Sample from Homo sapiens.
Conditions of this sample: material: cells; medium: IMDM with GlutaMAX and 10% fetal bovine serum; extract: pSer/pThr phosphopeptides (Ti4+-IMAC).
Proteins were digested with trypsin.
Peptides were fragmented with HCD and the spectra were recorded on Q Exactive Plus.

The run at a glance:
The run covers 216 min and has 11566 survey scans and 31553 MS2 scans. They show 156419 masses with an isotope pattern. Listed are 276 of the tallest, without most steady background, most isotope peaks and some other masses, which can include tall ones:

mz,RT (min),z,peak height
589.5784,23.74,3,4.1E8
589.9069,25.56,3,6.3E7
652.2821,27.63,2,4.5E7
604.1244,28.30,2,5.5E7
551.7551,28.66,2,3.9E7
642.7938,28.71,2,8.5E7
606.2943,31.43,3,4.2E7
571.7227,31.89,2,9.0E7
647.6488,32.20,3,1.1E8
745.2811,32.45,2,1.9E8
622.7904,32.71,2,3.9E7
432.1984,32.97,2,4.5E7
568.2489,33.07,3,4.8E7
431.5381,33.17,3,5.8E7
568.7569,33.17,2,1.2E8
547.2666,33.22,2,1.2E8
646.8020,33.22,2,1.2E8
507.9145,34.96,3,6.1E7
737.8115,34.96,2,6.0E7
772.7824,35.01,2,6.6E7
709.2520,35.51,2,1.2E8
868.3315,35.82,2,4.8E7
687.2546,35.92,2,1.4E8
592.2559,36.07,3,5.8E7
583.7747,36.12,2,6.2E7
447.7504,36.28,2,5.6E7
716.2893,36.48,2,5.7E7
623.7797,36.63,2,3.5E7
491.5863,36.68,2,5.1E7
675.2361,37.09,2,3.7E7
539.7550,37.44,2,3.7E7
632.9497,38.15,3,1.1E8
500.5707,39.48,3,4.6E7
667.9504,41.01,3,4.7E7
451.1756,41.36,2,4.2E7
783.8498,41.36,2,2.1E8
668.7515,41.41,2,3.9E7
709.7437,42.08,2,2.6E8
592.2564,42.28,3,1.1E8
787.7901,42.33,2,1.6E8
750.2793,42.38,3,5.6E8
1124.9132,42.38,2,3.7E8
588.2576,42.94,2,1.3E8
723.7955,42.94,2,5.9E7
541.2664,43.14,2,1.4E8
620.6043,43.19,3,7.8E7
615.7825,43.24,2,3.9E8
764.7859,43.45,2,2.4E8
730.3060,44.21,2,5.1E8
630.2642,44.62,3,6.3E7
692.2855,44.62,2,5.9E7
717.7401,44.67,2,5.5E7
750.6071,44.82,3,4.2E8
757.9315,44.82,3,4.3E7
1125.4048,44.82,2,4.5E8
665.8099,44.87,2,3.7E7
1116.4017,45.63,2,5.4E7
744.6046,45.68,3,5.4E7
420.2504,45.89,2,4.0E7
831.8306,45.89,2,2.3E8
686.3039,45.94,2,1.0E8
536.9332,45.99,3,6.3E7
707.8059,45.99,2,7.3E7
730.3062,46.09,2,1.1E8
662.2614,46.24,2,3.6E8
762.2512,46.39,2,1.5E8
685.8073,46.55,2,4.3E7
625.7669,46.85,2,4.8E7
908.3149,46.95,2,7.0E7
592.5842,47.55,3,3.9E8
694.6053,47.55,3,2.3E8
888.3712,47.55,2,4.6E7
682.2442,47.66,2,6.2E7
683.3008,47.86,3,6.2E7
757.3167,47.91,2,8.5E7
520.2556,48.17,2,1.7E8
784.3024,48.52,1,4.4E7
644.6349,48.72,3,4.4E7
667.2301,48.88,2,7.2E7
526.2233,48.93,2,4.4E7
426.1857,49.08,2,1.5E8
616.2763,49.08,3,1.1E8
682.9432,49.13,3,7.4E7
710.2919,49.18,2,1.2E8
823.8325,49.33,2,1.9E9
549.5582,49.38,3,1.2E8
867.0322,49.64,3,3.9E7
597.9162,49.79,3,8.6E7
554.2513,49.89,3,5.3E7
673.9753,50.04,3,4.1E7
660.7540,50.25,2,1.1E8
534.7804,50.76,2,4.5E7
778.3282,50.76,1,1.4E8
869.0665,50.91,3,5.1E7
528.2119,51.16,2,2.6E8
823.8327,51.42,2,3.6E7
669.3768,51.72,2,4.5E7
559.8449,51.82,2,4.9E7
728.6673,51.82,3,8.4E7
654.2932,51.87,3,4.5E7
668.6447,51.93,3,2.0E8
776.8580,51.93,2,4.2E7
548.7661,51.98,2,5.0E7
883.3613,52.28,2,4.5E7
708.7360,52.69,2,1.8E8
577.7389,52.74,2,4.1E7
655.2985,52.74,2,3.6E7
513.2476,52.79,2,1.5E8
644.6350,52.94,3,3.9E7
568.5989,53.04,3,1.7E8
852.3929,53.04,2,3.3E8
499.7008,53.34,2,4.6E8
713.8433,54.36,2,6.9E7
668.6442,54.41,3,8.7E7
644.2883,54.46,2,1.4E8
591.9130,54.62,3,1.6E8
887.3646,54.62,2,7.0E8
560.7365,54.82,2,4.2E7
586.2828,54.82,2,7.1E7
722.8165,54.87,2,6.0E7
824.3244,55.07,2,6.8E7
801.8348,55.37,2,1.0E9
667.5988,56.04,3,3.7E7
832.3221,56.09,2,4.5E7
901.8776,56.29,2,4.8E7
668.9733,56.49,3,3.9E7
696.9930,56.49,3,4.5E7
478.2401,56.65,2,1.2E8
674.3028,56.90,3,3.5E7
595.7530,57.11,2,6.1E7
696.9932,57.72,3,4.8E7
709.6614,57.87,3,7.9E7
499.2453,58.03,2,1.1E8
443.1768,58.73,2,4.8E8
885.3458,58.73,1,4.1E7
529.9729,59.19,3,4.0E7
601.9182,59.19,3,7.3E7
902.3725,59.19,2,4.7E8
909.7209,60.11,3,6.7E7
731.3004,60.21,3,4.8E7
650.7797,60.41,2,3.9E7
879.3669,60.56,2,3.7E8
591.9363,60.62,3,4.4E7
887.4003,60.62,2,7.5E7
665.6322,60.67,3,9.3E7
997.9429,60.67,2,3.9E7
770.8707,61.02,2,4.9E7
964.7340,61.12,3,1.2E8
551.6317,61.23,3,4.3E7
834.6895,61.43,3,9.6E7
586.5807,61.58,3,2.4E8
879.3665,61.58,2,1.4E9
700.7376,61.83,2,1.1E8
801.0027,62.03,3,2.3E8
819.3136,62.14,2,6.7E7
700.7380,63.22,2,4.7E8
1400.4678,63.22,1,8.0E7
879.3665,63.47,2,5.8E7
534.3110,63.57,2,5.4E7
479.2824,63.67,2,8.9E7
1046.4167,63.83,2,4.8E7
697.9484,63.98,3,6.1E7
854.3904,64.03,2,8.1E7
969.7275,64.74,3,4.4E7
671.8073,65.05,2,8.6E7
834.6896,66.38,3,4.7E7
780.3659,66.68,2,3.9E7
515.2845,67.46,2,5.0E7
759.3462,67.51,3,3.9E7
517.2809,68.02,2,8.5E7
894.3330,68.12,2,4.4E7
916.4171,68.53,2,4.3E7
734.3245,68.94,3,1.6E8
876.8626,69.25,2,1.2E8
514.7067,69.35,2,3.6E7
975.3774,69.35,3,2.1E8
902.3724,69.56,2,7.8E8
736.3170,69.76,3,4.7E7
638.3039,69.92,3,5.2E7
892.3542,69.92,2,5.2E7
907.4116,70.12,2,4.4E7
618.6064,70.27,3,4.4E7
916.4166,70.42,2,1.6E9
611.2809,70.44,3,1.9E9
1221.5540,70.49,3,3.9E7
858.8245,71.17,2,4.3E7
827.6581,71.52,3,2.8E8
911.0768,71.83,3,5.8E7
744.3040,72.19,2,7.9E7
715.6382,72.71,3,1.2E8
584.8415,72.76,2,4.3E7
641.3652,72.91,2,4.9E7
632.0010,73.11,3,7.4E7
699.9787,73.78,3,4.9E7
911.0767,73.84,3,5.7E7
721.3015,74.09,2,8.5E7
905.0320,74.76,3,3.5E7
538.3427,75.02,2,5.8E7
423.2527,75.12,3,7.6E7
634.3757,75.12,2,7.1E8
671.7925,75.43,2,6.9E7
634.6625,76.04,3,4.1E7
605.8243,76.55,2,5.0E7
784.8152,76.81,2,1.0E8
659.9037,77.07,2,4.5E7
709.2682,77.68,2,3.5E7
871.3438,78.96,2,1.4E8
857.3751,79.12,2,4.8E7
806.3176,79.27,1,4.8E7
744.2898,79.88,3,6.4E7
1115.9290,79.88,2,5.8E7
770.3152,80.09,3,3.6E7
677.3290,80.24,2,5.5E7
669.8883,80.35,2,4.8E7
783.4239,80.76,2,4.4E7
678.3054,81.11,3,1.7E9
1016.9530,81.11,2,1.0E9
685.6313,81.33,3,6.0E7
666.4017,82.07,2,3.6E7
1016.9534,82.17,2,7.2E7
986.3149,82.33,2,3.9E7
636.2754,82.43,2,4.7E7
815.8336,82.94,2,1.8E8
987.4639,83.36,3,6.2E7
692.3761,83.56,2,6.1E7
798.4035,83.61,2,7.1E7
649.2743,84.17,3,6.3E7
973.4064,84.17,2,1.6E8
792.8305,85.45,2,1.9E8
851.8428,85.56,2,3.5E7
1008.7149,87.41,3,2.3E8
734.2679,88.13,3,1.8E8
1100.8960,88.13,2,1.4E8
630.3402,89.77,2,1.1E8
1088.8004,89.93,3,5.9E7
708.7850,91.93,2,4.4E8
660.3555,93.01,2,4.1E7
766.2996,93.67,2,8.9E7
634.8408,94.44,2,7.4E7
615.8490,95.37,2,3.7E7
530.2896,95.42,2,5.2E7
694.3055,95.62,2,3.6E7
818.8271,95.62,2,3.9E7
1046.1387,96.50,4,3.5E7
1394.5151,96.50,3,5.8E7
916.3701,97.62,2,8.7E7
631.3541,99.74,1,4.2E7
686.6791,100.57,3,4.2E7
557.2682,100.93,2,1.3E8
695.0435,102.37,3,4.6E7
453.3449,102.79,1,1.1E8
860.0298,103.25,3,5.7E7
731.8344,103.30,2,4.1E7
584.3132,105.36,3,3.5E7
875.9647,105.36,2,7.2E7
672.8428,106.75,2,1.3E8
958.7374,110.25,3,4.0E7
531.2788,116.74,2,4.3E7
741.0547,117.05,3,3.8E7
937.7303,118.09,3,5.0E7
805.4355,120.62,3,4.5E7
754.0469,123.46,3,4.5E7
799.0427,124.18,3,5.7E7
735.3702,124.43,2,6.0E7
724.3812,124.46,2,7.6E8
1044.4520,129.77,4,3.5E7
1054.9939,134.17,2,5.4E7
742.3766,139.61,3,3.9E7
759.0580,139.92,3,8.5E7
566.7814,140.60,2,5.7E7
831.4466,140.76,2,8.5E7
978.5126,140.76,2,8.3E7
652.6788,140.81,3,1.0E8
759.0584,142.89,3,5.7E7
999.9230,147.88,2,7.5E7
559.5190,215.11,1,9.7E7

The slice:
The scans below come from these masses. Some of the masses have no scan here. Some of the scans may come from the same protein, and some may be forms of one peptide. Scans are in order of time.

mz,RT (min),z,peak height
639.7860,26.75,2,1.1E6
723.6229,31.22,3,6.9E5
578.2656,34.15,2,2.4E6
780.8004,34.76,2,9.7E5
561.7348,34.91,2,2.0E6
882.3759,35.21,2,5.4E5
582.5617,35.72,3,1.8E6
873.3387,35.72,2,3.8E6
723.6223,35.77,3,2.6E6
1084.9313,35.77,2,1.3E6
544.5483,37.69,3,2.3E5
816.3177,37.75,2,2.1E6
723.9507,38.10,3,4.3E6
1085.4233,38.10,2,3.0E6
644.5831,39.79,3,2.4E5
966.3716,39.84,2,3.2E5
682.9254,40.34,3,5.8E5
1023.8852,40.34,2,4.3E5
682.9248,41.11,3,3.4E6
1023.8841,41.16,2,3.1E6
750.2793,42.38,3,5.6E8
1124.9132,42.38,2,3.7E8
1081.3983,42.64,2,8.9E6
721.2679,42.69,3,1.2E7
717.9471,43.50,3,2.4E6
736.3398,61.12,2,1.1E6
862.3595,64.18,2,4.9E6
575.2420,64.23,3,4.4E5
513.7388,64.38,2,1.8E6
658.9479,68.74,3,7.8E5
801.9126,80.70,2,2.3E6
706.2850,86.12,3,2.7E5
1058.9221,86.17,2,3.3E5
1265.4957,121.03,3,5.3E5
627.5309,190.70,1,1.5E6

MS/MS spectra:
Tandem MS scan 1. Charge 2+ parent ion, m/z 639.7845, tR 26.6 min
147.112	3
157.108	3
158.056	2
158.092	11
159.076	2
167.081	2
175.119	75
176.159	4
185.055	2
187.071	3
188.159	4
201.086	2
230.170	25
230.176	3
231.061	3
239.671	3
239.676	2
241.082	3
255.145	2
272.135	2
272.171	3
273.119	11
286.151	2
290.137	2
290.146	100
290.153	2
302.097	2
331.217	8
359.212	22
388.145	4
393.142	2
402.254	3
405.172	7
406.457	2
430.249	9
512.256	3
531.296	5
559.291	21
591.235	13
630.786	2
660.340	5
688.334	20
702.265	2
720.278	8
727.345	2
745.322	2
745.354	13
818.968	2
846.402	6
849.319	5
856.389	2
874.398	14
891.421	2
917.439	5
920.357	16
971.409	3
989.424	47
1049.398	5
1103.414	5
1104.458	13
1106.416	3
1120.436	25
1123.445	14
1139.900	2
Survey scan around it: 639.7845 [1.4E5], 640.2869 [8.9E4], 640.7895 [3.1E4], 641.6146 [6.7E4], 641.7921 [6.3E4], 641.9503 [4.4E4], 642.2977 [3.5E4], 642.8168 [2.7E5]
Sequence: [TMT6plex]-EAEEGEDDR (confidence 99%)
From: Heterogeneous nuclear ribonucleoproteins C1/C2 (HNRNPC, P07910) (or a close relative)
Fragment annotation:
290.146 → y2+
175.119 → y1+
989.424 → b7+
230.170 → intact tag
359.212 → b1+
559.291 → b3+
688.334 → b4+
920.357 → y8+
874.398 → b6+
745.354 → b5+
591.235 → y5+
1104.458 → b8+
158.092 → y1-NH3+
273.119 → y2-NH3+
430.249 → b2+
331.217 → a1+
720.278 → y6+
405.172 → y3+
846.402 → a6+
660.340 → a4+
531.296 → a3+
849.319 → y7+
388.145 → y3-NH3+
402.254 → a2+
157.108 → y1-H2O+
231.061 → internal DD
187.071 → internal EG
971.409 → b7-H2O+
272.135 → y2-H2O+
727.345 → b5-H2O+
302.097 → internal GED
856.389 → b6-H2O+
702.265 → y6-H2O+
159.076 → internal EG-CO
630.786 → precursor-H2O++
201.086 → internal AE

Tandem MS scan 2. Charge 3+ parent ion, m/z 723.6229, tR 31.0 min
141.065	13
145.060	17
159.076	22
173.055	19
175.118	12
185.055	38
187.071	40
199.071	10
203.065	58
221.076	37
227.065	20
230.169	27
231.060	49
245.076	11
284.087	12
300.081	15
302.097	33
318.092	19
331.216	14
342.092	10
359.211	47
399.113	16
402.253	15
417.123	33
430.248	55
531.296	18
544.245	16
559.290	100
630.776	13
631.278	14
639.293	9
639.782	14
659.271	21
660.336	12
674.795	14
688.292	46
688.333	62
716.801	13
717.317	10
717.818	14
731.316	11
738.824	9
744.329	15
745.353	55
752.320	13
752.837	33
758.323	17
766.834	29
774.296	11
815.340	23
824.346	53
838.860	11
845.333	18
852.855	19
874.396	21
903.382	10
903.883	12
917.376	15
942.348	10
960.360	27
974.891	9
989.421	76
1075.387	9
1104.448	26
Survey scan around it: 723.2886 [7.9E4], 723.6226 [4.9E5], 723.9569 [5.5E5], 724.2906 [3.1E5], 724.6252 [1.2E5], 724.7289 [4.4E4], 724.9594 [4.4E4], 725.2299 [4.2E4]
Compared with scan 1, this peptide measures about 890.29 Da heavier. The peaks in common include that scan's b1+, b2+, b3+, b4+, b5+, b6+, b7+ and b8+.
Sequence: [TMT6plex]-EAEEGEDDRDSANGEDDS (confidence 99%)
From: Heterogeneous nuclear ribonucleoproteins C1/C2 (HNRNPC, P07910)
Fragment annotation:
559.290 → b3+
989.421 → b7+
688.333 → b4+
203.065 → y2-H2O+
430.248 → b2+
745.353 → b5+
824.346 → b13++
231.060 → internal DD
359.211 → b1+
688.292 → b10++
187.071 → internal EG
221.076 → y2+
302.097 → internal GED
417.123 → internal GEDD
230.169 → intact tag
1104.448 → b8+
815.340 → b13-H2O++
159.076 → internal SA
874.396 → b6+
227.065 → internal ED-H2O
852.855 → b14++
318.092 → y3-H2O+
531.296 → a3+
758.323 → b12-H2O++
402.253 → a2+
917.376 → b15++
631.278 → b9++ 13C
331.216 → a1+
141.065 → internal SA-H2O
630.776 → b9++
660.336 → a4+
284.087 → internal GED-H2O
245.076 → internal ED
974.891 → b16++

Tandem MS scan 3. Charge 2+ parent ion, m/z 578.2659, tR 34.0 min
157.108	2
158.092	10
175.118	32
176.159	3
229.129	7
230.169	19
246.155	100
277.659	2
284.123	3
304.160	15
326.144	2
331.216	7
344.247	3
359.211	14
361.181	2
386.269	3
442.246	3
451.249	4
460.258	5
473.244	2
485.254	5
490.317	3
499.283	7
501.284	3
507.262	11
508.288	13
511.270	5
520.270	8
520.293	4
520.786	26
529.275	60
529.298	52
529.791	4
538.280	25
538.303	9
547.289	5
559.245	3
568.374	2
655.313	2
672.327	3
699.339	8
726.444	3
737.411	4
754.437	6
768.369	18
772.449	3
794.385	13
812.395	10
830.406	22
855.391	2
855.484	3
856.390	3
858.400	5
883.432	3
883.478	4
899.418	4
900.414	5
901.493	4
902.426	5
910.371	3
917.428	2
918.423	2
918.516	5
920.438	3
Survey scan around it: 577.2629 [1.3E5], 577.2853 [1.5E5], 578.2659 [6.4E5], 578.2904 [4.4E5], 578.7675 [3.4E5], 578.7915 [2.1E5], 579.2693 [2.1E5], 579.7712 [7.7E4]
Sequence: [TMT6plex]-ETS[Phospho]PADAR (confidence 99%)
From: Rho guanine nucleotide exchange factor 1 (ARHGEF1, Q92888)
Fragment annotation:
246.155 → y2+
529.275 → y5+
175.118 → y1+
230.169 → intact tag
359.211 → b1+
812.395 → b6-H3PO4+
158.092 → y1-NH3+
699.339 → y7-H3PO4+
331.216 → a1+
229.129 → y2-NH3+
460.258 → b2+
883.432 → b7-H3PO4+
910.371 → b6+
284.123 → internal PAD
442.246 → b2-H2O+
157.108 → y1-H2O+
361.181 → y3+

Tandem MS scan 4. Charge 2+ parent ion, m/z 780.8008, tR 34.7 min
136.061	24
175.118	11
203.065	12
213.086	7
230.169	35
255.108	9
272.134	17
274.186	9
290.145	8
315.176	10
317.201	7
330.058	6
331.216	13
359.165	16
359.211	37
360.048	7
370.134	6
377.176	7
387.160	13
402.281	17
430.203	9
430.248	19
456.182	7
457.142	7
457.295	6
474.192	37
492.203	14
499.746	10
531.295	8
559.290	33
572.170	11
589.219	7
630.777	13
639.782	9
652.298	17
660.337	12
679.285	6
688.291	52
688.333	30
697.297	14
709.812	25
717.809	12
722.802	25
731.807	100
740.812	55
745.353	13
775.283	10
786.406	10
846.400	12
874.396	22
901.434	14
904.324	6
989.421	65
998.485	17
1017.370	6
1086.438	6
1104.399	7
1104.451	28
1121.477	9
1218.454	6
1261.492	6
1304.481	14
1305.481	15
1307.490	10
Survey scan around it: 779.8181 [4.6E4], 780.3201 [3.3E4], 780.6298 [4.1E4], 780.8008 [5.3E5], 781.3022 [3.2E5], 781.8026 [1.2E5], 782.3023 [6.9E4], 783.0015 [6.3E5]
Relative to scan 1, this peptide measures about 282.03 Da heavier. The peaks in common include that scan's b1+, b2+, b3+, b4+, b5+, b6+, b7+ and b8+. Shifted by that mass: scan 1's y1+ to 457.142 (y3+ here), y2+ to 572.170 (y4+ here).
Sequence: [TMT6plex]-EAEEGEDDRDS[Phospho] (confidence 99%)
From: Heterogeneous nuclear ribonucleoproteins C1/C2 (HNRNPC, P07910) (or a close relative)
Fragment annotation:
731.807 → precursor-H3PO4++
989.421 → b7+
688.291 → b10++
474.192 → y4-H3PO4+
359.211 → b1+
230.169 → intact tag
559.290 → b3+
688.333 → b4+
1104.451 → b8+
874.396 → b6+
430.248 → b2+
272.134 → internal DR
359.165 → y3-H3PO4+
387.160 → internal DDR
745.353 → b5+
331.216 → a1+
630.777 → b9++
846.400 → a6+
660.337 → a4+
203.065 → y2-H3PO4+
572.170 → y4+
775.283 → y7-H3PO4+
531.295 → a3+
457.142 → y3+
1104.399 → y10-H3PO4+
589.219 → y5-H3PO4+
904.324 → y8-H3PO4+
679.285 → b10-H2O++
1086.438 → b8-H2O+

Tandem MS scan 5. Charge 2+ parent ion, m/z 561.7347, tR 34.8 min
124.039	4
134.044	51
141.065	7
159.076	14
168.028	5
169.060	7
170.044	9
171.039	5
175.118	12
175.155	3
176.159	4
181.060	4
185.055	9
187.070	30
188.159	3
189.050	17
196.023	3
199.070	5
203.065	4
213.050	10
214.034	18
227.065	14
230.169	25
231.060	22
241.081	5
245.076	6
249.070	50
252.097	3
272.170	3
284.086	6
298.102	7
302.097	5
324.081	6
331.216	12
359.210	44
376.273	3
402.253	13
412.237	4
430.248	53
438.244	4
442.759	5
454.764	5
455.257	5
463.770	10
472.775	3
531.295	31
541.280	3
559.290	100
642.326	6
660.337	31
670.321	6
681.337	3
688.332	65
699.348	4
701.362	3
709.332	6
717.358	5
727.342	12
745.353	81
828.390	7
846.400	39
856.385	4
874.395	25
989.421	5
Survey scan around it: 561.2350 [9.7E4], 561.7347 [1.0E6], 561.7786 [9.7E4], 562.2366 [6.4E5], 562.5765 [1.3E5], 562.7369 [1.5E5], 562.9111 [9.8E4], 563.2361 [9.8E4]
Relative to scan 1, the neutral mass is about 156.10 Da lighter. Shared peaks include that scan's b1+, b2+, b3+, b4+, b5+, b6+ and b7+. Shifted by that mass: that scan's y2+ to 134.044 (y1+ here), y3+ to 249.070 (y2+ here).
Sequence: [TMT6plex]-EAEEGEDD (confidence 99%)
From: Heterogeneous nuclear ribonucleoproteins C1/C2 (HNRNPC, P07910) (or a close relative)
Fragment annotation:
559.290 → b3+
745.353 → b5+
688.332 → b4+
430.248 → b2+
134.044 → y1+
249.070 → y2+
359.210 → b1+
846.400 → a6+
531.295 → a3+
660.337 → a4+
187.070 → internal EG
230.169 → intact tag
874.395 → b6+
231.060 → y2-H2O+
159.076 → internal EG-CO
227.065 → internal ED-H2O
402.253 → a2+
331.216 → a1+
727.342 → b5-H2O+
169.060 → internal EG-H2O
670.321 → b4-H2O+
284.086 → internal GED-H2O
245.076 → internal ED
302.097 → internal GED
717.358 → a5+
989.421 → b7+
856.385 → b6-H2O+
412.237 → b2-H2O+
541.280 → b3-H2O+

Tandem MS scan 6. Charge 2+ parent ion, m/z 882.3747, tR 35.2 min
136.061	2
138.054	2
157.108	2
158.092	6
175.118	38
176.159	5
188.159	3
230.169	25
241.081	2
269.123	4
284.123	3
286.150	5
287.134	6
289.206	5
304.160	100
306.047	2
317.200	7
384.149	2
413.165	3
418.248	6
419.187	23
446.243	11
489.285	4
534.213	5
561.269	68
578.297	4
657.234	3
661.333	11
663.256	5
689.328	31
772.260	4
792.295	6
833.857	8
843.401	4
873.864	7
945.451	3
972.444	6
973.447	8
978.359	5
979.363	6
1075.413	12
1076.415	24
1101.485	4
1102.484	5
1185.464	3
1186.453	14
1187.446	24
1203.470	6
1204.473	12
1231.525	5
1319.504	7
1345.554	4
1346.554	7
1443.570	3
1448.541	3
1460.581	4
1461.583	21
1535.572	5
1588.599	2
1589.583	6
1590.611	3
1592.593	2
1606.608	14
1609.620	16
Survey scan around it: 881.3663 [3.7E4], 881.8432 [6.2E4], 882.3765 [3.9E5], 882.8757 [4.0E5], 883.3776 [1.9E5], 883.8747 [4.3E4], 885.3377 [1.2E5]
Sequence: [TMT6plex]-SEDQPGEEEDDER (confidence 99%)
From: Krueppel-like factor 1 (KLF1, Q13351)
Fragment annotation:
304.160 → y2+
561.269 → b3+
175.118 → y1+
689.328 → b4+
230.169 → intact tag
419.187 → y3+
1186.453 → y10-NH3+
1075.413 → y9+
446.243 → b2+
661.333 → a4+
873.864 → precursor-NH3++
317.200 → b1+
158.092 → y1-NH3+
1203.470 → y10+
792.295 → y6+
418.248 → a2+
979.363 → y8+ 13C
287.134 → y2-NH3+
972.444 → b7+
978.359 → y8+
1102.484 → b8+ 13C
534.213 → y4+
286.150 → y2-H2O+
663.256 → y5+
289.206 → a1+
1101.485 → b8+
1345.554 → b10+
1460.581 → b11+
843.401 → b6+
1185.464 → y10-H2O+
284.123 → internal PGE
413.165 → internal PGEE
657.234 → internal PGEEED
157.108 → y1-H2O+

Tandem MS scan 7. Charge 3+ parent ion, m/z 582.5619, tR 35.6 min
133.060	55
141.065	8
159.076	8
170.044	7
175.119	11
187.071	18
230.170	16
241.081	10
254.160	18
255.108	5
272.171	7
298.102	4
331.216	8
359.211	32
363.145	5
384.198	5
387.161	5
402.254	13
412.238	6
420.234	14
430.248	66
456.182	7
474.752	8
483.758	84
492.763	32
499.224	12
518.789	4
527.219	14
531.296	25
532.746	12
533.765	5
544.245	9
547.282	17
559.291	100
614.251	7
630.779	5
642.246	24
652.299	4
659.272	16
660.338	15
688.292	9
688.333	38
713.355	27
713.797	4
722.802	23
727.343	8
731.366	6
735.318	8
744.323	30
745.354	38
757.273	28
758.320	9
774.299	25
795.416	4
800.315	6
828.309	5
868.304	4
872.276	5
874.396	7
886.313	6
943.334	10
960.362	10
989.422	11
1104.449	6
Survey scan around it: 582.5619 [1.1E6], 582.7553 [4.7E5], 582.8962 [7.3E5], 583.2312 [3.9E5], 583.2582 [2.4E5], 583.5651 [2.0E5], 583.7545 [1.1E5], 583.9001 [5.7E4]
Against scan 4, this peptide measures about 185.08 Da heavier. Recurring here: scan 4's b3+, b4+, b5+, b6+, b7+, b8+, b9++ and b10++.
Sequence: [TMT6plex]-EAEEGEDDRDS[Phospho]AN (confidence 99%)
From: Heterogeneous nuclear ribonucleoproteins C1/C2 (HNRNPC, P07910)
Fragment annotation:
559.291 → b3+
430.248 → b2+
133.060 → y1+
745.354 → b5+
688.333 → b4+
359.211 → b1+
531.296 → a3+
774.299 → y7-H3PO4+
722.802 → b11-H3PO4++
187.071 → y2-NH3+
659.272 → y6-H3PO4+
230.170 → intact tag
660.338 → a4+
402.254 → a2+
989.422 → b7+
960.362 → y9-H3PO4+
688.292 → b10++
544.245 → y5-H3PO4+
758.320 → b12-H3PO4++
331.216 → a1+
727.343 → b5-H2O+
874.396 → b6+
412.238 → b2-H2O+
1104.449 → b8+
872.276 → y7+
387.161 → internal DDR
630.779 → b9++

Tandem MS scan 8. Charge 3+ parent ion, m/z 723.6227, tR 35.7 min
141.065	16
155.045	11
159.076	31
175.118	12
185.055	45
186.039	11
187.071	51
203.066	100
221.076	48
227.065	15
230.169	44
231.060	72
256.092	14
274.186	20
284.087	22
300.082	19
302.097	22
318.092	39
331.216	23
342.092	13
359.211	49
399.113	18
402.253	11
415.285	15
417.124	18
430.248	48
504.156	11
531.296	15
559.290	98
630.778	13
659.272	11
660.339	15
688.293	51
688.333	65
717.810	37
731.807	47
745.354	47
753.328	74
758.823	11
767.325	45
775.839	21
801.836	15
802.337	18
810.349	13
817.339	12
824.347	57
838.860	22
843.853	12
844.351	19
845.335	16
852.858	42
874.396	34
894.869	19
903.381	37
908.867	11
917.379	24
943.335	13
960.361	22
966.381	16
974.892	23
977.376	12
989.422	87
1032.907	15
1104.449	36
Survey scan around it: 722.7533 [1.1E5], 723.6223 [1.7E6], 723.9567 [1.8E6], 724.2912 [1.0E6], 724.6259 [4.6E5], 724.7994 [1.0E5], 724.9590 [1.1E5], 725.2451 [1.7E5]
The same precursor as scan 2, but 5 min later. The peaks in common include scan 2's b8+, b9++, b10++, b13++, b14++, b15++, b16++ and y2+.
Sequence: [TMT6plex]-EAEEGEDDRDSANGEDDS (confidence 99%)
From: Heterogeneous nuclear ribonucleoproteins C1/C2 (HNRNPC, P07910)
Fragment annotation:
203.066 → y2-H2O+
559.290 → b3+
989.422 → b7+
231.060 → internal DD
688.333 → b4+
824.347 → b13++
187.071 → internal EG
688.293 → b10++
359.211 → b1+
430.248 → b2+
221.076 → y2+
731.807 → b11++
745.354 → b5+
767.325 → b12++
230.169 → intact tag
852.858 → b14++
318.092 → y3-H2O+
1104.449 → b8+
874.396 → b6+
159.076 → internal SA
917.379 → b15++
331.216 → a1+
974.892 → b16++
302.097 → internal GED
284.087 → internal GED-H2O
844.351 → b14-NH3++
417.124 → internal GEDD
141.065 → internal SA-H2O
966.381 → b16-NH3++
660.339 → a4+
531.296 → a3+
630.778 → b9++
843.853 → b14-H2O++
908.867 → b15-NH3++
504.156 → y5-H2O+
402.253 → a2+

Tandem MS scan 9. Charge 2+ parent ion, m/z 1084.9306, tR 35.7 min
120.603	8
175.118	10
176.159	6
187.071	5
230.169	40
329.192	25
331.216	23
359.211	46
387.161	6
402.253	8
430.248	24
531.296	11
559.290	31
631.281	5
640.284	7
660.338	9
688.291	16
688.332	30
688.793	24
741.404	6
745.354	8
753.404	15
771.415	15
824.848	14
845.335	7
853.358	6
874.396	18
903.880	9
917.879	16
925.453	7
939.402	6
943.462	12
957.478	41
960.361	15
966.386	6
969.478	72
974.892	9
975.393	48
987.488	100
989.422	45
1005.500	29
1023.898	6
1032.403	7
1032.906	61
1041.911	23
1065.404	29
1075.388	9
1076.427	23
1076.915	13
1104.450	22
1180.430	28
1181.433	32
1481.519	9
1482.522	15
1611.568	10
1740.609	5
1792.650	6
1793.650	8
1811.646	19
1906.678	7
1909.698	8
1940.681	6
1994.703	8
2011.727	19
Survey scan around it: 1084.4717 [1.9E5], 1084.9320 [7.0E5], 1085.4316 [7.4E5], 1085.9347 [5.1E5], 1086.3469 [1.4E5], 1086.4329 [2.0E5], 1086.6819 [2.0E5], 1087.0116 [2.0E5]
Same neutral mass as scan 2, at another charge, but 5 min later. Recurring here: scan 2's b3+, b4+, b5+, b6+, b7+, b8+, b10++ and b16++.
Sequence: [TMT6plex]-EAEEGEDDRDSANGEDDS (confidence 99%)
From: Heterogeneous nuclear ribonucleoproteins C1/C2 (HNRNPC, P07910)
Fragment annotation:
359.211 → b1+
989.422 → b7+
230.169 → intact tag
1181.433 → y11+ 13C
559.290 → b3+
688.332 → b4+
1065.404 → y10+
1180.430 → y11+
430.248 → b2+
688.793 → b10++ 13C
331.216 → a1+
1104.450 → b8+
874.396 → b6+
688.291 → b10++
1482.522 → y14+ 13C
531.296 → a3+
974.892 → b16++
1481.519 → y14+
660.338 → a4+
402.253 → a2+
745.354 → b5+
1032.403 → b17++
387.161 → internal DDR
966.386 → b16-NH3++
1023.898 → b17-NH3++

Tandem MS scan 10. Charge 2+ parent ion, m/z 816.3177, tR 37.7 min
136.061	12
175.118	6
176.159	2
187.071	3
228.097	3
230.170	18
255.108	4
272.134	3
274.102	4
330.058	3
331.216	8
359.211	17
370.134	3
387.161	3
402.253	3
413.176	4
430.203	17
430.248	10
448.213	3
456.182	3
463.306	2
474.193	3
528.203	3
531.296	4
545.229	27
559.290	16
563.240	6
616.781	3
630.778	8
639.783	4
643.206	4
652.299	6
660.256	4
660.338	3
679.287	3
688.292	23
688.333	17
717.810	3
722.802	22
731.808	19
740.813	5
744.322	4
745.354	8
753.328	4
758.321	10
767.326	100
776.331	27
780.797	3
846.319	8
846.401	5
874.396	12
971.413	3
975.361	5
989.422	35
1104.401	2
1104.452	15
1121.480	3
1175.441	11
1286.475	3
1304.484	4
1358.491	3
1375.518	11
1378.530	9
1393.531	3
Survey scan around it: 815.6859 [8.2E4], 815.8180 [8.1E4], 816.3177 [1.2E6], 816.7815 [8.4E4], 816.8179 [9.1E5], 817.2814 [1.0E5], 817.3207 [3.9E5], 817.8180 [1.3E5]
Compared with scan 4, the neutral mass is about 71.03 Da heavier. Recurring here: scan 4's b3+, b4+, b5+, b6+, b7+, b8+, b9++ and b10++. Moved by the same mass: that scan's y4+ to 643.206 (y5+ here).
Sequence: [TMT6plex]-EAEEGEDDRDS[Phospho]A (confidence 99%)
From: Heterogeneous nuclear ribonucleoproteins C1/C2 (HNRNPC, P07910)
Fragment annotation:
767.326 → precursor-H3PO4++
989.422 → b7+
545.229 → y5-H3PO4+
688.292 → b10++
722.802 → b11-H3PO4++
230.170 → intact tag
688.333 → b4+
359.211 → b1+
430.203 → y4-H3PO4+
559.290 → b3+
1104.452 → b8+
874.396 → b6+
1175.441 → y11-H3PO4+
430.248 → b2+
630.778 → b9++
745.354 → b5+
846.319 → y8-H3PO4+
331.216 → a1+
846.401 → a6+
975.361 → y9-H3PO4+
274.102 → y3-H3PO4+
531.296 → a3+
643.206 → y5+
660.256 → y6-H3PO4+
387.161 → internal DDR
971.413 → b7-H2O+
660.338 → a4+
402.253 → a2+
187.071 → internal EG
272.134 → internal DR
679.287 → b10-H2O++
1104.401 → y10-H3PO4+

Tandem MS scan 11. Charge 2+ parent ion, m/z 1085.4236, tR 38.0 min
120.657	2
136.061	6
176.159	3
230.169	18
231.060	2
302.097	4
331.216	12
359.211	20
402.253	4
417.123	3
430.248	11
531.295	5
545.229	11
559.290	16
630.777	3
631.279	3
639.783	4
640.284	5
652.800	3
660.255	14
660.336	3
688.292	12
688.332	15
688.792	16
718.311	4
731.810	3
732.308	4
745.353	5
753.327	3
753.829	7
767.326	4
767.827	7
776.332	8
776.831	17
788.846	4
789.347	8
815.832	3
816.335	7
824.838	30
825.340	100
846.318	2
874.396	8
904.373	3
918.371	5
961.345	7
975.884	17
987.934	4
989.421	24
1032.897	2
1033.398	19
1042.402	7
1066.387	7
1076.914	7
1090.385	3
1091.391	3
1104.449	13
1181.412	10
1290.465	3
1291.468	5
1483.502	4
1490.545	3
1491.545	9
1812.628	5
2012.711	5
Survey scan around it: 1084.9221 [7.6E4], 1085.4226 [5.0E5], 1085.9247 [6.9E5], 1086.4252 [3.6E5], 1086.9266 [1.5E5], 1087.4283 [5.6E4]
Compared with scan 2, the neutral mass is about 0.99 Da heavier. Recurring here: that scan's b3+, b4+, b5+, b6+, b7+, b8+, b9++ and b10++. Moved by the same mass, divided by the ion's charge: scan 2's b13++ to 824.838.
Sequence: [TMT6plex]-EAEEGEDDRDSAN[Deamidated]GEDDS (confidence 98%)
From: Heterogeneous nuclear ribonucleoproteins C1/C2 (HNRNPC, P07910)
Fragment annotation:
824.838 → b13++
989.421 → b7+
359.211 → b1+
230.169 → intact tag
559.290 → b3+
688.792 → b10++ 13C
688.332 → b4+
1104.449 → b8+
688.292 → b10++
331.216 → a1+
430.248 → b2+
1181.412 → y11+
874.396 → b6+
1076.914 → precursor-NH3++
1066.387 → y10+
767.827 → b12++ 13C
531.295 → a3+
745.353 → b5+
732.308 → b11++ 13C
402.253 → a2+
767.326 → b12++
302.097 → internal GED
660.336 → a4+
417.123 → internal GEDD
815.832 → b13-H2O++
631.279 → b9++ 13C
630.777 → b9++
731.810 → b11++
1032.897 → b17++

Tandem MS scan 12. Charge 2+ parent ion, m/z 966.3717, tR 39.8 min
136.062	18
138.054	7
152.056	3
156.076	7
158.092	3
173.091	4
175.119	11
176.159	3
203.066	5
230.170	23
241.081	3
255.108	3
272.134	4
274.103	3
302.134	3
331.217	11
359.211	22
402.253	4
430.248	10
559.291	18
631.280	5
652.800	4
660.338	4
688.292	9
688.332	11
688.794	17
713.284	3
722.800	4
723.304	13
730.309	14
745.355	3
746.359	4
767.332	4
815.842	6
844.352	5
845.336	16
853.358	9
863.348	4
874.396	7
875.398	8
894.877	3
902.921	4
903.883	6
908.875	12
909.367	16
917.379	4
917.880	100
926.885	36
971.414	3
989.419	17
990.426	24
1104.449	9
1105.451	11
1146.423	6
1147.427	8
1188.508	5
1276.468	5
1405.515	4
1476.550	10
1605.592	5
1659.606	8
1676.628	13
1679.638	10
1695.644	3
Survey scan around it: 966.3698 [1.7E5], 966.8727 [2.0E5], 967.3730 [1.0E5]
Relative to scan 7, the neutral mass is about 186.06 Da heavier. Recurring here: scan 7's b2+, b3+, b4+, b5+, b6+, b7+, b8+ and b10++.
Sequence: [TMT6plex]-EAEEGEDDRDS[Phospho]ANGE (confidence 99%)
From: Heterogeneous nuclear ribonucleoproteins C1/C2 (HNRNPC, P07910)
Fragment annotation:
230.170 → intact tag
359.211 → b1+
559.291 → b3+
989.419 → b7+
845.336 → y8-H3PO4+
730.309 → y7-H3PO4+
1105.451 → b8+ 13C
688.332 → b4+
331.217 → a1+
430.248 → b2+
1104.449 → b8+
688.292 → b10++
1147.427 → y11-H3PO4+ 13C
875.398 → b6+ 13C
874.396 → b6+
1146.423 → y11-H3PO4+
402.253 → a2+
917.379 → precursor-H3PO4++
722.800 → b11-H3PO4++
660.338 → a4+
745.355 → b5+
971.414 → b7-H2O+

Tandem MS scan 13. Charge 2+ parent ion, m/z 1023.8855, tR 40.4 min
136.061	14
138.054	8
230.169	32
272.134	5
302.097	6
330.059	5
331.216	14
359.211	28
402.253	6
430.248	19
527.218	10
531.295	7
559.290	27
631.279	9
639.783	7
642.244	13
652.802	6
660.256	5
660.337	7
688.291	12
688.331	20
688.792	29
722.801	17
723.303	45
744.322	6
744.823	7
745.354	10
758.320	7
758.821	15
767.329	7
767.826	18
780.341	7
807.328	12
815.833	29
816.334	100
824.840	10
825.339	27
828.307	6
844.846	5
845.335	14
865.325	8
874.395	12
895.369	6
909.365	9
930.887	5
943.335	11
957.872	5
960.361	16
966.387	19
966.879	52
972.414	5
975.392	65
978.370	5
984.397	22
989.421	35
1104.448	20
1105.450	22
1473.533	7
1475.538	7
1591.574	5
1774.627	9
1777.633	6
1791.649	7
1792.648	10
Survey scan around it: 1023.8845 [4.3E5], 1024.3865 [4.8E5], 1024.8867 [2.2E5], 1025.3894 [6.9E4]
Against scan 12, this peptide measures about 115.03 Da heavier. Recurring here: that scan's b2+, b3+, b4+, b5+, b6+, b7+, b8+ and b10++.
Sequence: [TMT6plex]-EAEEGEDDRDS[Phospho]ANGED (confidence 99%)
From: Heterogeneous nuclear ribonucleoproteins C1/C2 (HNRNPC, P07910)
Fragment annotation:
989.421 → b7+
230.169 → intact tag
359.211 → b1+
559.290 → b3+
1105.450 → b8+ 13C
1104.448 → b8+
688.331 → b4+
430.248 → b2+
722.801 → b11-H3PO4++
960.361 → y9-H3PO4+
331.216 → a1+
845.335 → y8-H3PO4+
688.291 → b10++
874.395 → b6+
745.354 → b5+
758.320 → b12-H3PO4++
660.337 → a4+
531.295 → a3+
302.097 → y3-H2O+
402.253 → a2+

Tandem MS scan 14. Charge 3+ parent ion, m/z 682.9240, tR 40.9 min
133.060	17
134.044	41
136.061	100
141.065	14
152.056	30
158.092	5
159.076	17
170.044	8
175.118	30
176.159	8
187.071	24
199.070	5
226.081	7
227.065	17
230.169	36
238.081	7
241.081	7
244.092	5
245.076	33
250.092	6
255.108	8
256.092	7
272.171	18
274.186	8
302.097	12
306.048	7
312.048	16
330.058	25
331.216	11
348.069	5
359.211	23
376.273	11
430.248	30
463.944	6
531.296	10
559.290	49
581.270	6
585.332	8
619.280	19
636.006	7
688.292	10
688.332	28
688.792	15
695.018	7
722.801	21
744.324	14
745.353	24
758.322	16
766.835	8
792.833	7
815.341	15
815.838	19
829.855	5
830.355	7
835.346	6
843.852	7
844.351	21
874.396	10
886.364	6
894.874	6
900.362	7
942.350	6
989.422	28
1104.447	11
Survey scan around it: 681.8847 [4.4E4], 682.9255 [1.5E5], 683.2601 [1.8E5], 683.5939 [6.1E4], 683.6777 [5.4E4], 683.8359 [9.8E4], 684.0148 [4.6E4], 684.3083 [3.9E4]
Same neutral mass as scan 13, at another charge and at about the same time. Recurring here: scan 13's b2+, b3+, b4+, b5+, b6+, b7+, b8+ and b10++.
Sequence: [TMT6plex]-EAEEGEDDRDS[Phospho]ANGED (confidence 99%)
From: Heterogeneous nuclear ribonucleoproteins C1/C2 (HNRNPC, P07910)
Fragment annotation:
559.290 → b3+
134.044 → y1+
230.169 → intact tag
245.076 → y2-H2O+
430.248 → b2+
989.422 → b7+
688.332 → b4+
745.353 → b5+
359.211 → b1+
722.801 → b11-H3PO4++
815.838 → b13-H3PO4++ 13C
758.322 → b12-H3PO4++
688.792 → b10++ 13C
815.341 → b13-H3PO4++
302.097 → y3-H2O+
1104.447 → b8+
331.216 → a1+
531.296 → a3+
874.396 → b6+
688.292 → b10++
843.852 → b14-H3PO4++

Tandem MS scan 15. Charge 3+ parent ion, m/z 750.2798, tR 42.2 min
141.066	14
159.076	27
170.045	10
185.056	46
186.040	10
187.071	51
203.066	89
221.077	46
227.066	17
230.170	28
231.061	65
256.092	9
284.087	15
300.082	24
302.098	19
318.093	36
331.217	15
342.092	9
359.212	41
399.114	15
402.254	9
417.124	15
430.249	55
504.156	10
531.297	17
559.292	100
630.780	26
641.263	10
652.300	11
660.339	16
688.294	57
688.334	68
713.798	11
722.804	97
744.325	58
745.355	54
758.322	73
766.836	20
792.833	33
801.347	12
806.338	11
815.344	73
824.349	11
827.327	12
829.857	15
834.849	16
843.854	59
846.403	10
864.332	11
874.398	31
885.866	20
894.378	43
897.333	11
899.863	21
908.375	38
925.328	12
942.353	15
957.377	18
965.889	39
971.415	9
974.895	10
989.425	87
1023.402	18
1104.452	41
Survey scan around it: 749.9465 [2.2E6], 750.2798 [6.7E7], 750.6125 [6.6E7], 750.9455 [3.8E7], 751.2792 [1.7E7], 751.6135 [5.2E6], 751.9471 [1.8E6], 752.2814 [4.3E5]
Relative to scan 2, this peptide measures about 79.97 Da heavier. Recurring here: scan 2's b4+, b5+, b6+, b7+, b8+, b9++, b10++ and y2+. Moved by the same mass, divided by the ion's charge: scan 2's b13++ to 864.332.
Sequence: [TMT6plex]-EAEEGEDDRDS[Phospho]ANGEDDS (confidence 99%)
From: Heterogeneous nuclear ribonucleoproteins C1/C2 (HNRNPC, P07910)
Fragment annotation:
559.292 → b3+
722.804 → b11-H3PO4++
203.066 → y2-H2O+
989.425 → b7+
815.344 → b13-H3PO4++
758.322 → b12-H3PO4++
688.334 → b4+
231.061 → internal DD
843.854 → b14-H3PO4++
688.294 → b10++
430.249 → b2+
745.355 → b5+
187.071 → internal EG
221.077 → y2+
1104.452 → b8+
359.212 → b1+
965.889 → b16-H3PO4++
908.375 → b15-H3PO4++
318.093 → y3-H2O+
874.398 → b6+
230.170 → intact tag
159.076 → internal EG-CO
630.780 → b9++
302.098 → internal GED
1023.402 → b17-H3PO4++
531.297 → a3+
660.339 → a4+
417.124 → internal GEDD
331.217 → a1+
284.087 → internal GED-H2O
864.332 → b13++
846.403 → a6+
504.156 → y5-H2O+
971.415 → b7-H2O+
402.254 → a2+

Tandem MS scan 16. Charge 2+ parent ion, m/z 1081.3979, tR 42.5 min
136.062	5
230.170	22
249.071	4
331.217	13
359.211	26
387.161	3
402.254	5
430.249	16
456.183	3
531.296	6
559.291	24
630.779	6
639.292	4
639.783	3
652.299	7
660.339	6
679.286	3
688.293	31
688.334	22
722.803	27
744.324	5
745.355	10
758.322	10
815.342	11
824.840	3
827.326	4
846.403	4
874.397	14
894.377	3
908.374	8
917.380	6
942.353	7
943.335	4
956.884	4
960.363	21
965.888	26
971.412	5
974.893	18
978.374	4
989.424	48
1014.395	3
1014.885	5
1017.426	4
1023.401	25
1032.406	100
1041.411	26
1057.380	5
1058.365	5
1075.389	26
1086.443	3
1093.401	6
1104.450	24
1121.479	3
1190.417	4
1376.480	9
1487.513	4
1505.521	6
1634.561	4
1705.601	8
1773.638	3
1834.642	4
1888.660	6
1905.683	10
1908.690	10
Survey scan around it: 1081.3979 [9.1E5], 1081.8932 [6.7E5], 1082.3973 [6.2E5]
Against scan 15, this peptide measures about 87.04 Da lighter. The peaks in common include scan 15's b3+, b4+, b5+, b6+, b7+, b8+, b9++ and b10++.
Sequence: [TMT6plex]-EAEEGEDDRDS[Phospho]ANGEDD (confidence 99%)
From: Heterogeneous nuclear ribonucleoproteins C1/C2 (HNRNPC, P07910)
Fragment annotation:
1032.406 → precursor-H3PO4++
989.424 → b7+
688.293 → b10++
722.803 → b11-H3PO4++
1075.389 → y10-H3PO4+
965.888 → b16-H3PO4++
359.211 → b1+
1104.450 → b8+
559.291 → b3+
230.170 → intact tag
688.334 → b4+
960.363 → y9-H3PO4+
430.249 → b2+
874.397 → b6+
331.217 → a1+
815.342 → b13-H3PO4++
745.355 → b5+
758.322 → b12-H3PO4++
1376.480 → y13-H3PO4+
1705.601 → y16-H3PO4+
908.374 → b15-H3PO4++
1505.521 → y14-H3PO4+
660.339 → a4+
630.779 → b9++
531.296 → a3+
971.412 → b7-H2O+
402.254 → a2+
1014.885 → b16++
1190.417 → y11-H3PO4+
846.403 → a6+
1634.561 → y15-H3PO4+
249.071 → y2+
1086.443 → b8-H2O+
679.286 → b10-H2O++
387.161 → internal DDR

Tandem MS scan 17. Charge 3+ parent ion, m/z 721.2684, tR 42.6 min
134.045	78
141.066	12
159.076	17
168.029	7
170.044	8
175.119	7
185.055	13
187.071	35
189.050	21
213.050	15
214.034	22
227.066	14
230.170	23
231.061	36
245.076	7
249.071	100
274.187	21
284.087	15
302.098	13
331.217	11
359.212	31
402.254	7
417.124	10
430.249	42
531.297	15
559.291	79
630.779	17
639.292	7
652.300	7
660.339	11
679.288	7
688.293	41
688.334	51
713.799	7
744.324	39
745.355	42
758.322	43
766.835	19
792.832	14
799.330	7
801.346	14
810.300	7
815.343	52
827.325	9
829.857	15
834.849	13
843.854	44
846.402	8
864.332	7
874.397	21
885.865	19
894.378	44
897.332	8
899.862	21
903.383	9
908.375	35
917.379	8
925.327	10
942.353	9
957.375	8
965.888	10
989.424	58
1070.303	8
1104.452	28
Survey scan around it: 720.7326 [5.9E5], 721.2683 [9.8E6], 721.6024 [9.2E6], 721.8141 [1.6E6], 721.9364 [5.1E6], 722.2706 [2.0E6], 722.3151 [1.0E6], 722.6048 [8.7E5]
The same neutral mass as scan 16, in a different charge state and at about the same time. Shared peaks include scan 16's b4+, b5+, b6+, b7+, b8+, b9++, b10++ and y2+.
Sequence: [TMT6plex]-EAEEGEDDRDS[Phospho]ANGEDD (confidence 99%)
From: Heterogeneous nuclear ribonucleoproteins C1/C2 (HNRNPC, P07910)
Fragment annotation:
249.071 → y2+
559.291 → b3+
134.045 → y1+
989.424 → b7+
815.343 → b13-H3PO4++
688.334 → b4+
843.854 → b14-H3PO4++
758.322 → b12-H3PO4++
745.355 → b5+
430.249 → b2+
688.293 → b10++
231.061 → y2-H2O+
187.071 → internal EG
908.375 → b15-H3PO4++
359.212 → b1+
1104.452 → b8+
230.170 → intact tag
874.397 → b6+
630.779 → b9++
159.076 → internal EG-CO
284.087 → internal GED-H2O
531.297 → a3+
227.066 → internal ED-H2O
302.098 → internal GED
660.339 → a4+
331.217 → a1+
965.888 → b16-H3PO4++
417.124 → y4-H2O+
846.402 → a6+
679.288 → b10-H2O++
864.332 → b13++
245.076 → internal ED
402.254 → a2+

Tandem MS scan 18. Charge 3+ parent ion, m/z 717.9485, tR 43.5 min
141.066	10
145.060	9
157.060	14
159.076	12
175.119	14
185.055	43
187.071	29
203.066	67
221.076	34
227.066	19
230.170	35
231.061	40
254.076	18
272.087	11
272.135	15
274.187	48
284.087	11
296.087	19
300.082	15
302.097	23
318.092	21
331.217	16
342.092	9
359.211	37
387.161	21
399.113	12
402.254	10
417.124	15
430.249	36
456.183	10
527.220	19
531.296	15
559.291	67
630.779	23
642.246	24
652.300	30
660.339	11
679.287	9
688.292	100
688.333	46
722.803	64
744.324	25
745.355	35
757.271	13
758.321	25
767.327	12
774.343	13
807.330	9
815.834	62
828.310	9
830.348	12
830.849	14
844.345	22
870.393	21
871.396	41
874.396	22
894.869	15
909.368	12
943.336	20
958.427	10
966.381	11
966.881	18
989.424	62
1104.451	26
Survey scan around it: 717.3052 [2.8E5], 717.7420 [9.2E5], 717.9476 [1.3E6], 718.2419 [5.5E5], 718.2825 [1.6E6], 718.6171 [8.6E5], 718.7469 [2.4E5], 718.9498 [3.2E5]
Against scan 8, the neutral mass is about 17.02 Da lighter. Shared peaks include that scan's b5+, b6+, b7+, b8+, b9++, b10++, b12++ and y2+. Shifted by that mass, divided by the ion's charge: scan 8's b13++ to 815.834, b14++ to 844.345, b16++ to 966.381.
Sequence: [TMT6plex]-EAEEGEDDRDSAN[Ammonia-loss]GEDDS (confidence 75%)
From: Heterogeneous nuclear ribonucleoproteins C1/C2 (HNRNPC, P07910), if the peptide is right
Fragment annotation:
688.292 → b10++
203.066 → y2-H2O+
559.291 → b3+
722.803 → b11-H2O++
815.834 → b13++
989.424 → b7+
688.333 → b4+
231.061 → internal DD
359.211 → b1+
430.249 → b2+
230.170 → intact tag
745.355 → b5+
221.076 → y2+
187.071 → internal EG
1104.451 → b8+
758.321 → b12-H2O++
302.097 → internal GED
630.779 → b9++
874.396 → b6+
844.345 → b14++
318.092 → y3-H2O+
387.161 → internal DDR
966.881 → b16++ 13C
331.217 → a1+
272.135 → internal DR
417.124 → internal GEDD
531.296 → a3+
399.113 → internal N[Ammonia-loss]GED
159.076 → internal SA
767.327 → b12++
660.339 → a4+
284.087 → internal N[Ammonia-loss]GE
966.381 → b16++
402.254 → a2+
141.066 → internal SA-H2O
679.287 → b10-H2O++

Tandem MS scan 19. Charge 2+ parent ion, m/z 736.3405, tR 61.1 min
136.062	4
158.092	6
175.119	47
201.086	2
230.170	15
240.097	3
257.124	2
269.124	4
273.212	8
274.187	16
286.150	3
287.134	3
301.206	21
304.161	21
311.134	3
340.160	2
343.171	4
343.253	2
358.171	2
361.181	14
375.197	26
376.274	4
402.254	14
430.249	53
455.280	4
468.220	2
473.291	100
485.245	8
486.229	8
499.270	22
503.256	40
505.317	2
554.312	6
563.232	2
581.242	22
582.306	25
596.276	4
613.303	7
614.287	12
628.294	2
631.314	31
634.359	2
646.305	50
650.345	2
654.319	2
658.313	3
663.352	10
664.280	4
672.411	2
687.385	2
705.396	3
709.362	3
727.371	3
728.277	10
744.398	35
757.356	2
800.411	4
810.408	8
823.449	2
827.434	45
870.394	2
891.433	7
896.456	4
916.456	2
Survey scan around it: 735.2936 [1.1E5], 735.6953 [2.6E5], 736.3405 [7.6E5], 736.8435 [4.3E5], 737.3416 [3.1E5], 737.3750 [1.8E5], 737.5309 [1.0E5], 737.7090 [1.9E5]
Sequence: [TMT6plex]-AEC[Trioxidation]M[Oxidation]LQQAER (confidence 90%)
From: Plastin-2 (LCP1, P13796)
Fragment annotation:
430.249 → b2+
175.119 → y1+
827.434 → y7-CH4SO+
503.256 → y4+
744.398 → y6+
631.314 → y5+
375.197 → y3+
581.242 → b3+
301.206 → b1+
304.161 → y2+
230.170 → intact tag
402.254 → a2+
614.287 → y5-NH3+
728.277 → b4+
485.245 → y4-H2O+
273.212 → a1+
486.229 → y4-NH3+
613.303 → y5-H2O+
891.433 → y7+
158.092 → y1-NH3+
664.280 → b4-CH4SO+
727.371 → y6-NH3+
287.134 → y2-NH3+
286.150 → y2-H2O+
201.086 → internal AE
358.171 → y3-NH3+
563.232 → b3-H2O+
257.124 → internal QQ

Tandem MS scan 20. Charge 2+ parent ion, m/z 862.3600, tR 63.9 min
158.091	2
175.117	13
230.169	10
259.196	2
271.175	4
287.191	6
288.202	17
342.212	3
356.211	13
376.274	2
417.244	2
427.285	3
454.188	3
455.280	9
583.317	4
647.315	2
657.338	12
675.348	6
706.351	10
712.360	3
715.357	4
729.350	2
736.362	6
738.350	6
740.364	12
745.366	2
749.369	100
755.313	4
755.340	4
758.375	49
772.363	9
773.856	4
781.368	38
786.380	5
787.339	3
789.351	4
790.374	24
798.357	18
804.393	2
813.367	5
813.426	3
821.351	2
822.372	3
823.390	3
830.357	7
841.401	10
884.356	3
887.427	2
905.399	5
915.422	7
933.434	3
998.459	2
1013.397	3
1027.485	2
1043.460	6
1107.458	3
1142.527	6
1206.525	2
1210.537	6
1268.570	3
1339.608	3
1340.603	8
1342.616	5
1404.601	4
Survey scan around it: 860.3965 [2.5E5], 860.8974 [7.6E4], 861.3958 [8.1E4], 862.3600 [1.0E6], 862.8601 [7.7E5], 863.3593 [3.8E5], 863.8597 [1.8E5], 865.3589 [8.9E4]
Sequence: [TMT6plex]-GS[Phospho]VSDEEM[Oxidation]M[Oxidation]ELR (confidence 99%)
From: Plastin-2 (LCP1, P13796)
Fragment annotation:
288.202 → y2+
356.211 → b2-H3PO4+
175.117 → y1+
657.338 → b5-H3PO4+
230.169 → intact tag
455.280 → b3-H3PO4+
830.357 → precursor-CH4SO++
915.422 → b7-H3PO4+
287.191 → b1+
813.367 → precursor-H3PO4++
905.399 → y7-CH4SO+
786.380 → b6-H3PO4+
755.313 → b5+
271.175 → y2-NH3+
1107.458 → y9-CH4SO+
884.356 → b6+
1013.397 → b7+
454.188 → b2+
417.244 → y3+
1206.525 → y10-CH4SO+
647.315 → y5-CH4SO+
158.091 → y1-NH3+
259.196 → a1+

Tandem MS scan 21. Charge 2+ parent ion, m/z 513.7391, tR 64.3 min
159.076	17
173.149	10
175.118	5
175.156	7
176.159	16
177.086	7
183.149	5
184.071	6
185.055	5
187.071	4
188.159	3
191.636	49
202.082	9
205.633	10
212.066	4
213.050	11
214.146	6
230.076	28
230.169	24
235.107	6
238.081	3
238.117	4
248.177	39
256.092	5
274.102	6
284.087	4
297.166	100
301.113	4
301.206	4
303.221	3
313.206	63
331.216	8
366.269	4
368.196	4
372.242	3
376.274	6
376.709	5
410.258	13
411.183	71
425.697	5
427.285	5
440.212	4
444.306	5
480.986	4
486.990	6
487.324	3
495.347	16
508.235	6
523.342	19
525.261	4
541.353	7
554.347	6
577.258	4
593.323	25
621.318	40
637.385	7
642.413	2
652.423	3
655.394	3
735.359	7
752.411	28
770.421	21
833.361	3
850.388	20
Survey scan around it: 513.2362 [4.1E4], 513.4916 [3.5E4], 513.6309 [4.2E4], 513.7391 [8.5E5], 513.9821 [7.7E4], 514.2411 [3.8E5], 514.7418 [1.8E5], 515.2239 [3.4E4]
Sequence: [TMT6plex]-T[Phospho]PINDAS (confidence 99%)
From: Solute carrier family 35 member F6 (SLC35F6, Q8N357)
Fragment annotation:
411.183 → b1+
621.318 → b3+
752.411 → b5-H3PO4+
593.323 → a3+
230.169 → intact tag
850.388 → b5+
523.342 → b3-H3PO4+
159.076 → y2-H2O+
410.258 → b2-H3PO4+
735.359 → b4+
177.086 → y2+
637.385 → b4-H3PO4+
508.235 → b2+
274.102 → y3-H2O+
301.113 → internal NDA
440.212 → internal PIND
833.361 → b5-NH3+

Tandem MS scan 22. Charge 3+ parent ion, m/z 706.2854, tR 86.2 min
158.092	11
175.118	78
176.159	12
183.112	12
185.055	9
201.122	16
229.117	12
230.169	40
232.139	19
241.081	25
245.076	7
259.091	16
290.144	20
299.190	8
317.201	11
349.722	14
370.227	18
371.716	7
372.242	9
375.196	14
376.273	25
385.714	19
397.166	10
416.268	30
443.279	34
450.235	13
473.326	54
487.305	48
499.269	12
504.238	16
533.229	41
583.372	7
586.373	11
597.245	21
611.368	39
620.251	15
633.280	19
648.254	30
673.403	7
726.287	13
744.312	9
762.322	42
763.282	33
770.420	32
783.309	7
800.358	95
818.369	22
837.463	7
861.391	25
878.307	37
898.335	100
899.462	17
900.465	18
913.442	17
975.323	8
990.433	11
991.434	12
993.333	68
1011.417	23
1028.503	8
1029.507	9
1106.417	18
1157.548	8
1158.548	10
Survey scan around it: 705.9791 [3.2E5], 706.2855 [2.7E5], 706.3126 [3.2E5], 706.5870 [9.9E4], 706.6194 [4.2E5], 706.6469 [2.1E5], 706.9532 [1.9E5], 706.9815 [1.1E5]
Sequence: [TMT6plex]-S[Phospho]AEEGDLLDDDDNEDR (confidence 99%)
From: Heterogeneous nuclear ribonucleoproteins C1/C2 (HNRNPC, P07910)
Fragment annotation:
898.335 → b6+
800.358 → b6-H3PO4+
175.118 → y1+
993.333 → y8+
533.229 → y4+
230.169 → intact tag
878.307 → y7+
763.282 → y6+
648.254 → y5+
241.081 → internal EE-H2O
1011.417 → b7+
597.245 → b3+
290.144 → y2+
1106.417 → y9+
370.227 → b2-H3PO4+
913.442 → b7-H3PO4+
259.091 → internal EE
201.122 → internal DL-CO
726.287 → b4+
229.117 → internal DL
499.269 → b3-H3PO4+
158.092 → y1-NH3+
397.166 → b1+
975.323 → y8-H2O+
245.076 → internal ED
783.309 → b5+

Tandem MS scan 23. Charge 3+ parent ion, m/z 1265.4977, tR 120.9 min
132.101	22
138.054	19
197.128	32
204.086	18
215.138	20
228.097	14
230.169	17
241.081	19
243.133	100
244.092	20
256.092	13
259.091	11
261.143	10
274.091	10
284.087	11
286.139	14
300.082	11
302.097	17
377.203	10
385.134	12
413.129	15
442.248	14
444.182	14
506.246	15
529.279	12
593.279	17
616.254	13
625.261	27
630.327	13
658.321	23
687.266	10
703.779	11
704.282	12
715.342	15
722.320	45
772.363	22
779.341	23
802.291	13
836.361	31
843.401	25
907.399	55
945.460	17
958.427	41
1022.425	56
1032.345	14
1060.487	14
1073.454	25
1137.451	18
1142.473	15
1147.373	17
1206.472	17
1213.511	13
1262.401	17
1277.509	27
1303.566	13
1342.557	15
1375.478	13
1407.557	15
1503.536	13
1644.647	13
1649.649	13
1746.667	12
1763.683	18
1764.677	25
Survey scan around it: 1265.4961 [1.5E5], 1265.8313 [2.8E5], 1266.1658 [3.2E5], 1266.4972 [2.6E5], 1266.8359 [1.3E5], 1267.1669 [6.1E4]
Sequence: [TMT6plex]-M[Oxidation]ESEGGADDS[Phospho]AEEGDLLDDDDNEDRGDDQLEL (confidence 99%)
From: Heterogeneous nuclear ribonucleoproteins C1/C2 (HNRNPC, P07910)
Fragment annotation:
243.133 → y2-H2O+
1022.425 → b8+
907.399 → b7+
722.320 → b4+
958.427 → b8-CH4SO+
836.361 → b6+
1277.509 → b11-H3PO4+
1764.677 → y15+ 13C
843.401 → b7-CH4SO+
1073.454 → b9-CH4SO+
779.341 → b5+
658.321 → b4-CH4SO+
772.363 → b6-CH4SO+
132.101 → y1+
244.092 → internal NE
241.081 → internal EE-H2O
1763.683 → y15+
1137.451 → b9+
230.169 → intact tag
1206.472 → b10-H3PO4+
302.097 → internal ADD
593.279 → b3+
945.460 → y8+
506.246 → b2+
715.342 → b5-CH4SO+
286.139 → internal GDL
444.182 → internal DRGD
1060.487 → y9+
442.248 → b2-CH4SO+
1303.566 → y11+
1375.478 → b11+
529.279 → b3-CH4SO+
259.091 → internal EE
377.203 → b1+
261.143 → y2+

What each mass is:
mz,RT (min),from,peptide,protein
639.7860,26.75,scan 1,[TMT6plex]-EAEEGEDDR,HNRNPC (or a close relative)
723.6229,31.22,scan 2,[TMT6plex]-EAEEGEDDRDSANGEDDS,HNRNPC
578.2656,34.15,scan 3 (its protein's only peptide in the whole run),[TMT6plex]-ETS[Phospho]PADAR,ARHGEF1 (rests on one peptide)
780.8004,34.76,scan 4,[TMT6plex]-EAEEGEDDRDS[Phospho],HNRNPC (or a close relative)
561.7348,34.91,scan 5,[TMT6plex]-EAEEGEDD,HNRNPC (or a close relative)
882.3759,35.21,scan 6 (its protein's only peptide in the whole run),[TMT6plex]-SEDQPGEEEDDER,KLF1 (rests on one peptide)
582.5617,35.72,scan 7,[TMT6plex]-EAEEGEDDRDS[Phospho]AN,HNRNPC
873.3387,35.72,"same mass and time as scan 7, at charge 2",[TMT6plex]-EAEEGEDDRDS[Phospho]AN,HNRNPC
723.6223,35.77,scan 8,[TMT6plex]-EAEEGEDDRDSANGEDDS,HNRNPC
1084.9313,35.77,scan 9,[TMT6plex]-EAEEGEDDRDSANGEDDS,HNRNPC
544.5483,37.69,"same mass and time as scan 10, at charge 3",[TMT6plex]-EAEEGEDDRDS[Phospho]A,HNRNPC
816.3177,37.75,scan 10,[TMT6plex]-EAEEGEDDRDS[Phospho]A,HNRNPC
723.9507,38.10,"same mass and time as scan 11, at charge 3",[TMT6plex]-EAEEGEDDRDSAN[Deamidated]GEDDS,HNRNPC
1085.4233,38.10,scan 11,[TMT6plex]-EAEEGEDDRDSAN[Deamidated]GEDDS,HNRNPC
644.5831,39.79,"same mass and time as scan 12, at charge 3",[TMT6plex]-EAEEGEDDRDS[Phospho]ANGE,HNRNPC
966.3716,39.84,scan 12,[TMT6plex]-EAEEGEDDRDS[Phospho]ANGE,HNRNPC
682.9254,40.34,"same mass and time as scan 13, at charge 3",[TMT6plex]-EAEEGEDDRDS[Phospho]ANGED,HNRNPC
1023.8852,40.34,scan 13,[TMT6plex]-EAEEGEDDRDS[Phospho]ANGED,HNRNPC
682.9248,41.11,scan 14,[TMT6plex]-EAEEGEDDRDS[Phospho]ANGED,HNRNPC
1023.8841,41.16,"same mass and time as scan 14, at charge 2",[TMT6plex]-EAEEGEDDRDS[Phospho]ANGED,HNRNPC
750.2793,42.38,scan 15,[TMT6plex]-EAEEGEDDRDS[Phospho]ANGEDDS,HNRNPC
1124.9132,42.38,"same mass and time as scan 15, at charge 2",[TMT6plex]-EAEEGEDDRDS[Phospho]ANGEDDS,HNRNPC
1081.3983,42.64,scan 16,[TMT6plex]-EAEEGEDDRDS[Phospho]ANGEDD,HNRNPC
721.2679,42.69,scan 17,[TMT6plex]-EAEEGEDDRDS[Phospho]ANGEDD,HNRNPC
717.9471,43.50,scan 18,[TMT6plex]-EAEEGEDDRDSAN[Ammonia-loss]GEDDS (uncertain),"HNRNPC, if the peptide is right"
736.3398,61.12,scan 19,[TMT6plex]-AEC[Trioxidation]M[Oxidation]LQQAER,LCP1
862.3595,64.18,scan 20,[TMT6plex]-GS[Phospho]VSDEEM[Oxidation]M[Oxidation]ELR,LCP1
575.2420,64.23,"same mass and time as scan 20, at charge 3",[TMT6plex]-GS[Phospho]VSDEEM[Oxidation]M[Oxidation]ELR,LCP1
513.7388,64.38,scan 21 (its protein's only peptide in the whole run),[TMT6plex]-T[Phospho]PINDAS,SLC35F6 (rests on one peptide)
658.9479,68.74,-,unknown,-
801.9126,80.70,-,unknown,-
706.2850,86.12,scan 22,[TMT6plex]-S[Phospho]AEEGDLLDDDDNEDR,HNRNPC
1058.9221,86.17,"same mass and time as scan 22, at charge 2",[TMT6plex]-S[Phospho]AEEGDLLDDDDNEDR,HNRNPC
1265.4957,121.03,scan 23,[TMT6plex]-M[Oxidation]ESEGGADDS[Phospho]AEEGDLLDDDDNEDRGDDQLEL,HNRNPC
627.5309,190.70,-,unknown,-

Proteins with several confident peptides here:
- Scans 1, 2, 4, 5, 7, 8, 9, 10, 11, 12, 13, 14, 15, 16, 17, 22 and 23: 11 peptides of Heterogeneous nuclear ribonucleoproteins C1/C2 (HNRNPC, P07910). These scans cover residues 251-282 and 289-306 of its 306 residues. 3 of the peptides could also come from a close relative. Scan 18 may belong here too.
- Scans 19 and 20: 2 peptides of Plastin-2 (LCP1, P13796). These scans cover residues 4-15 and 334-343 of its 627 residues.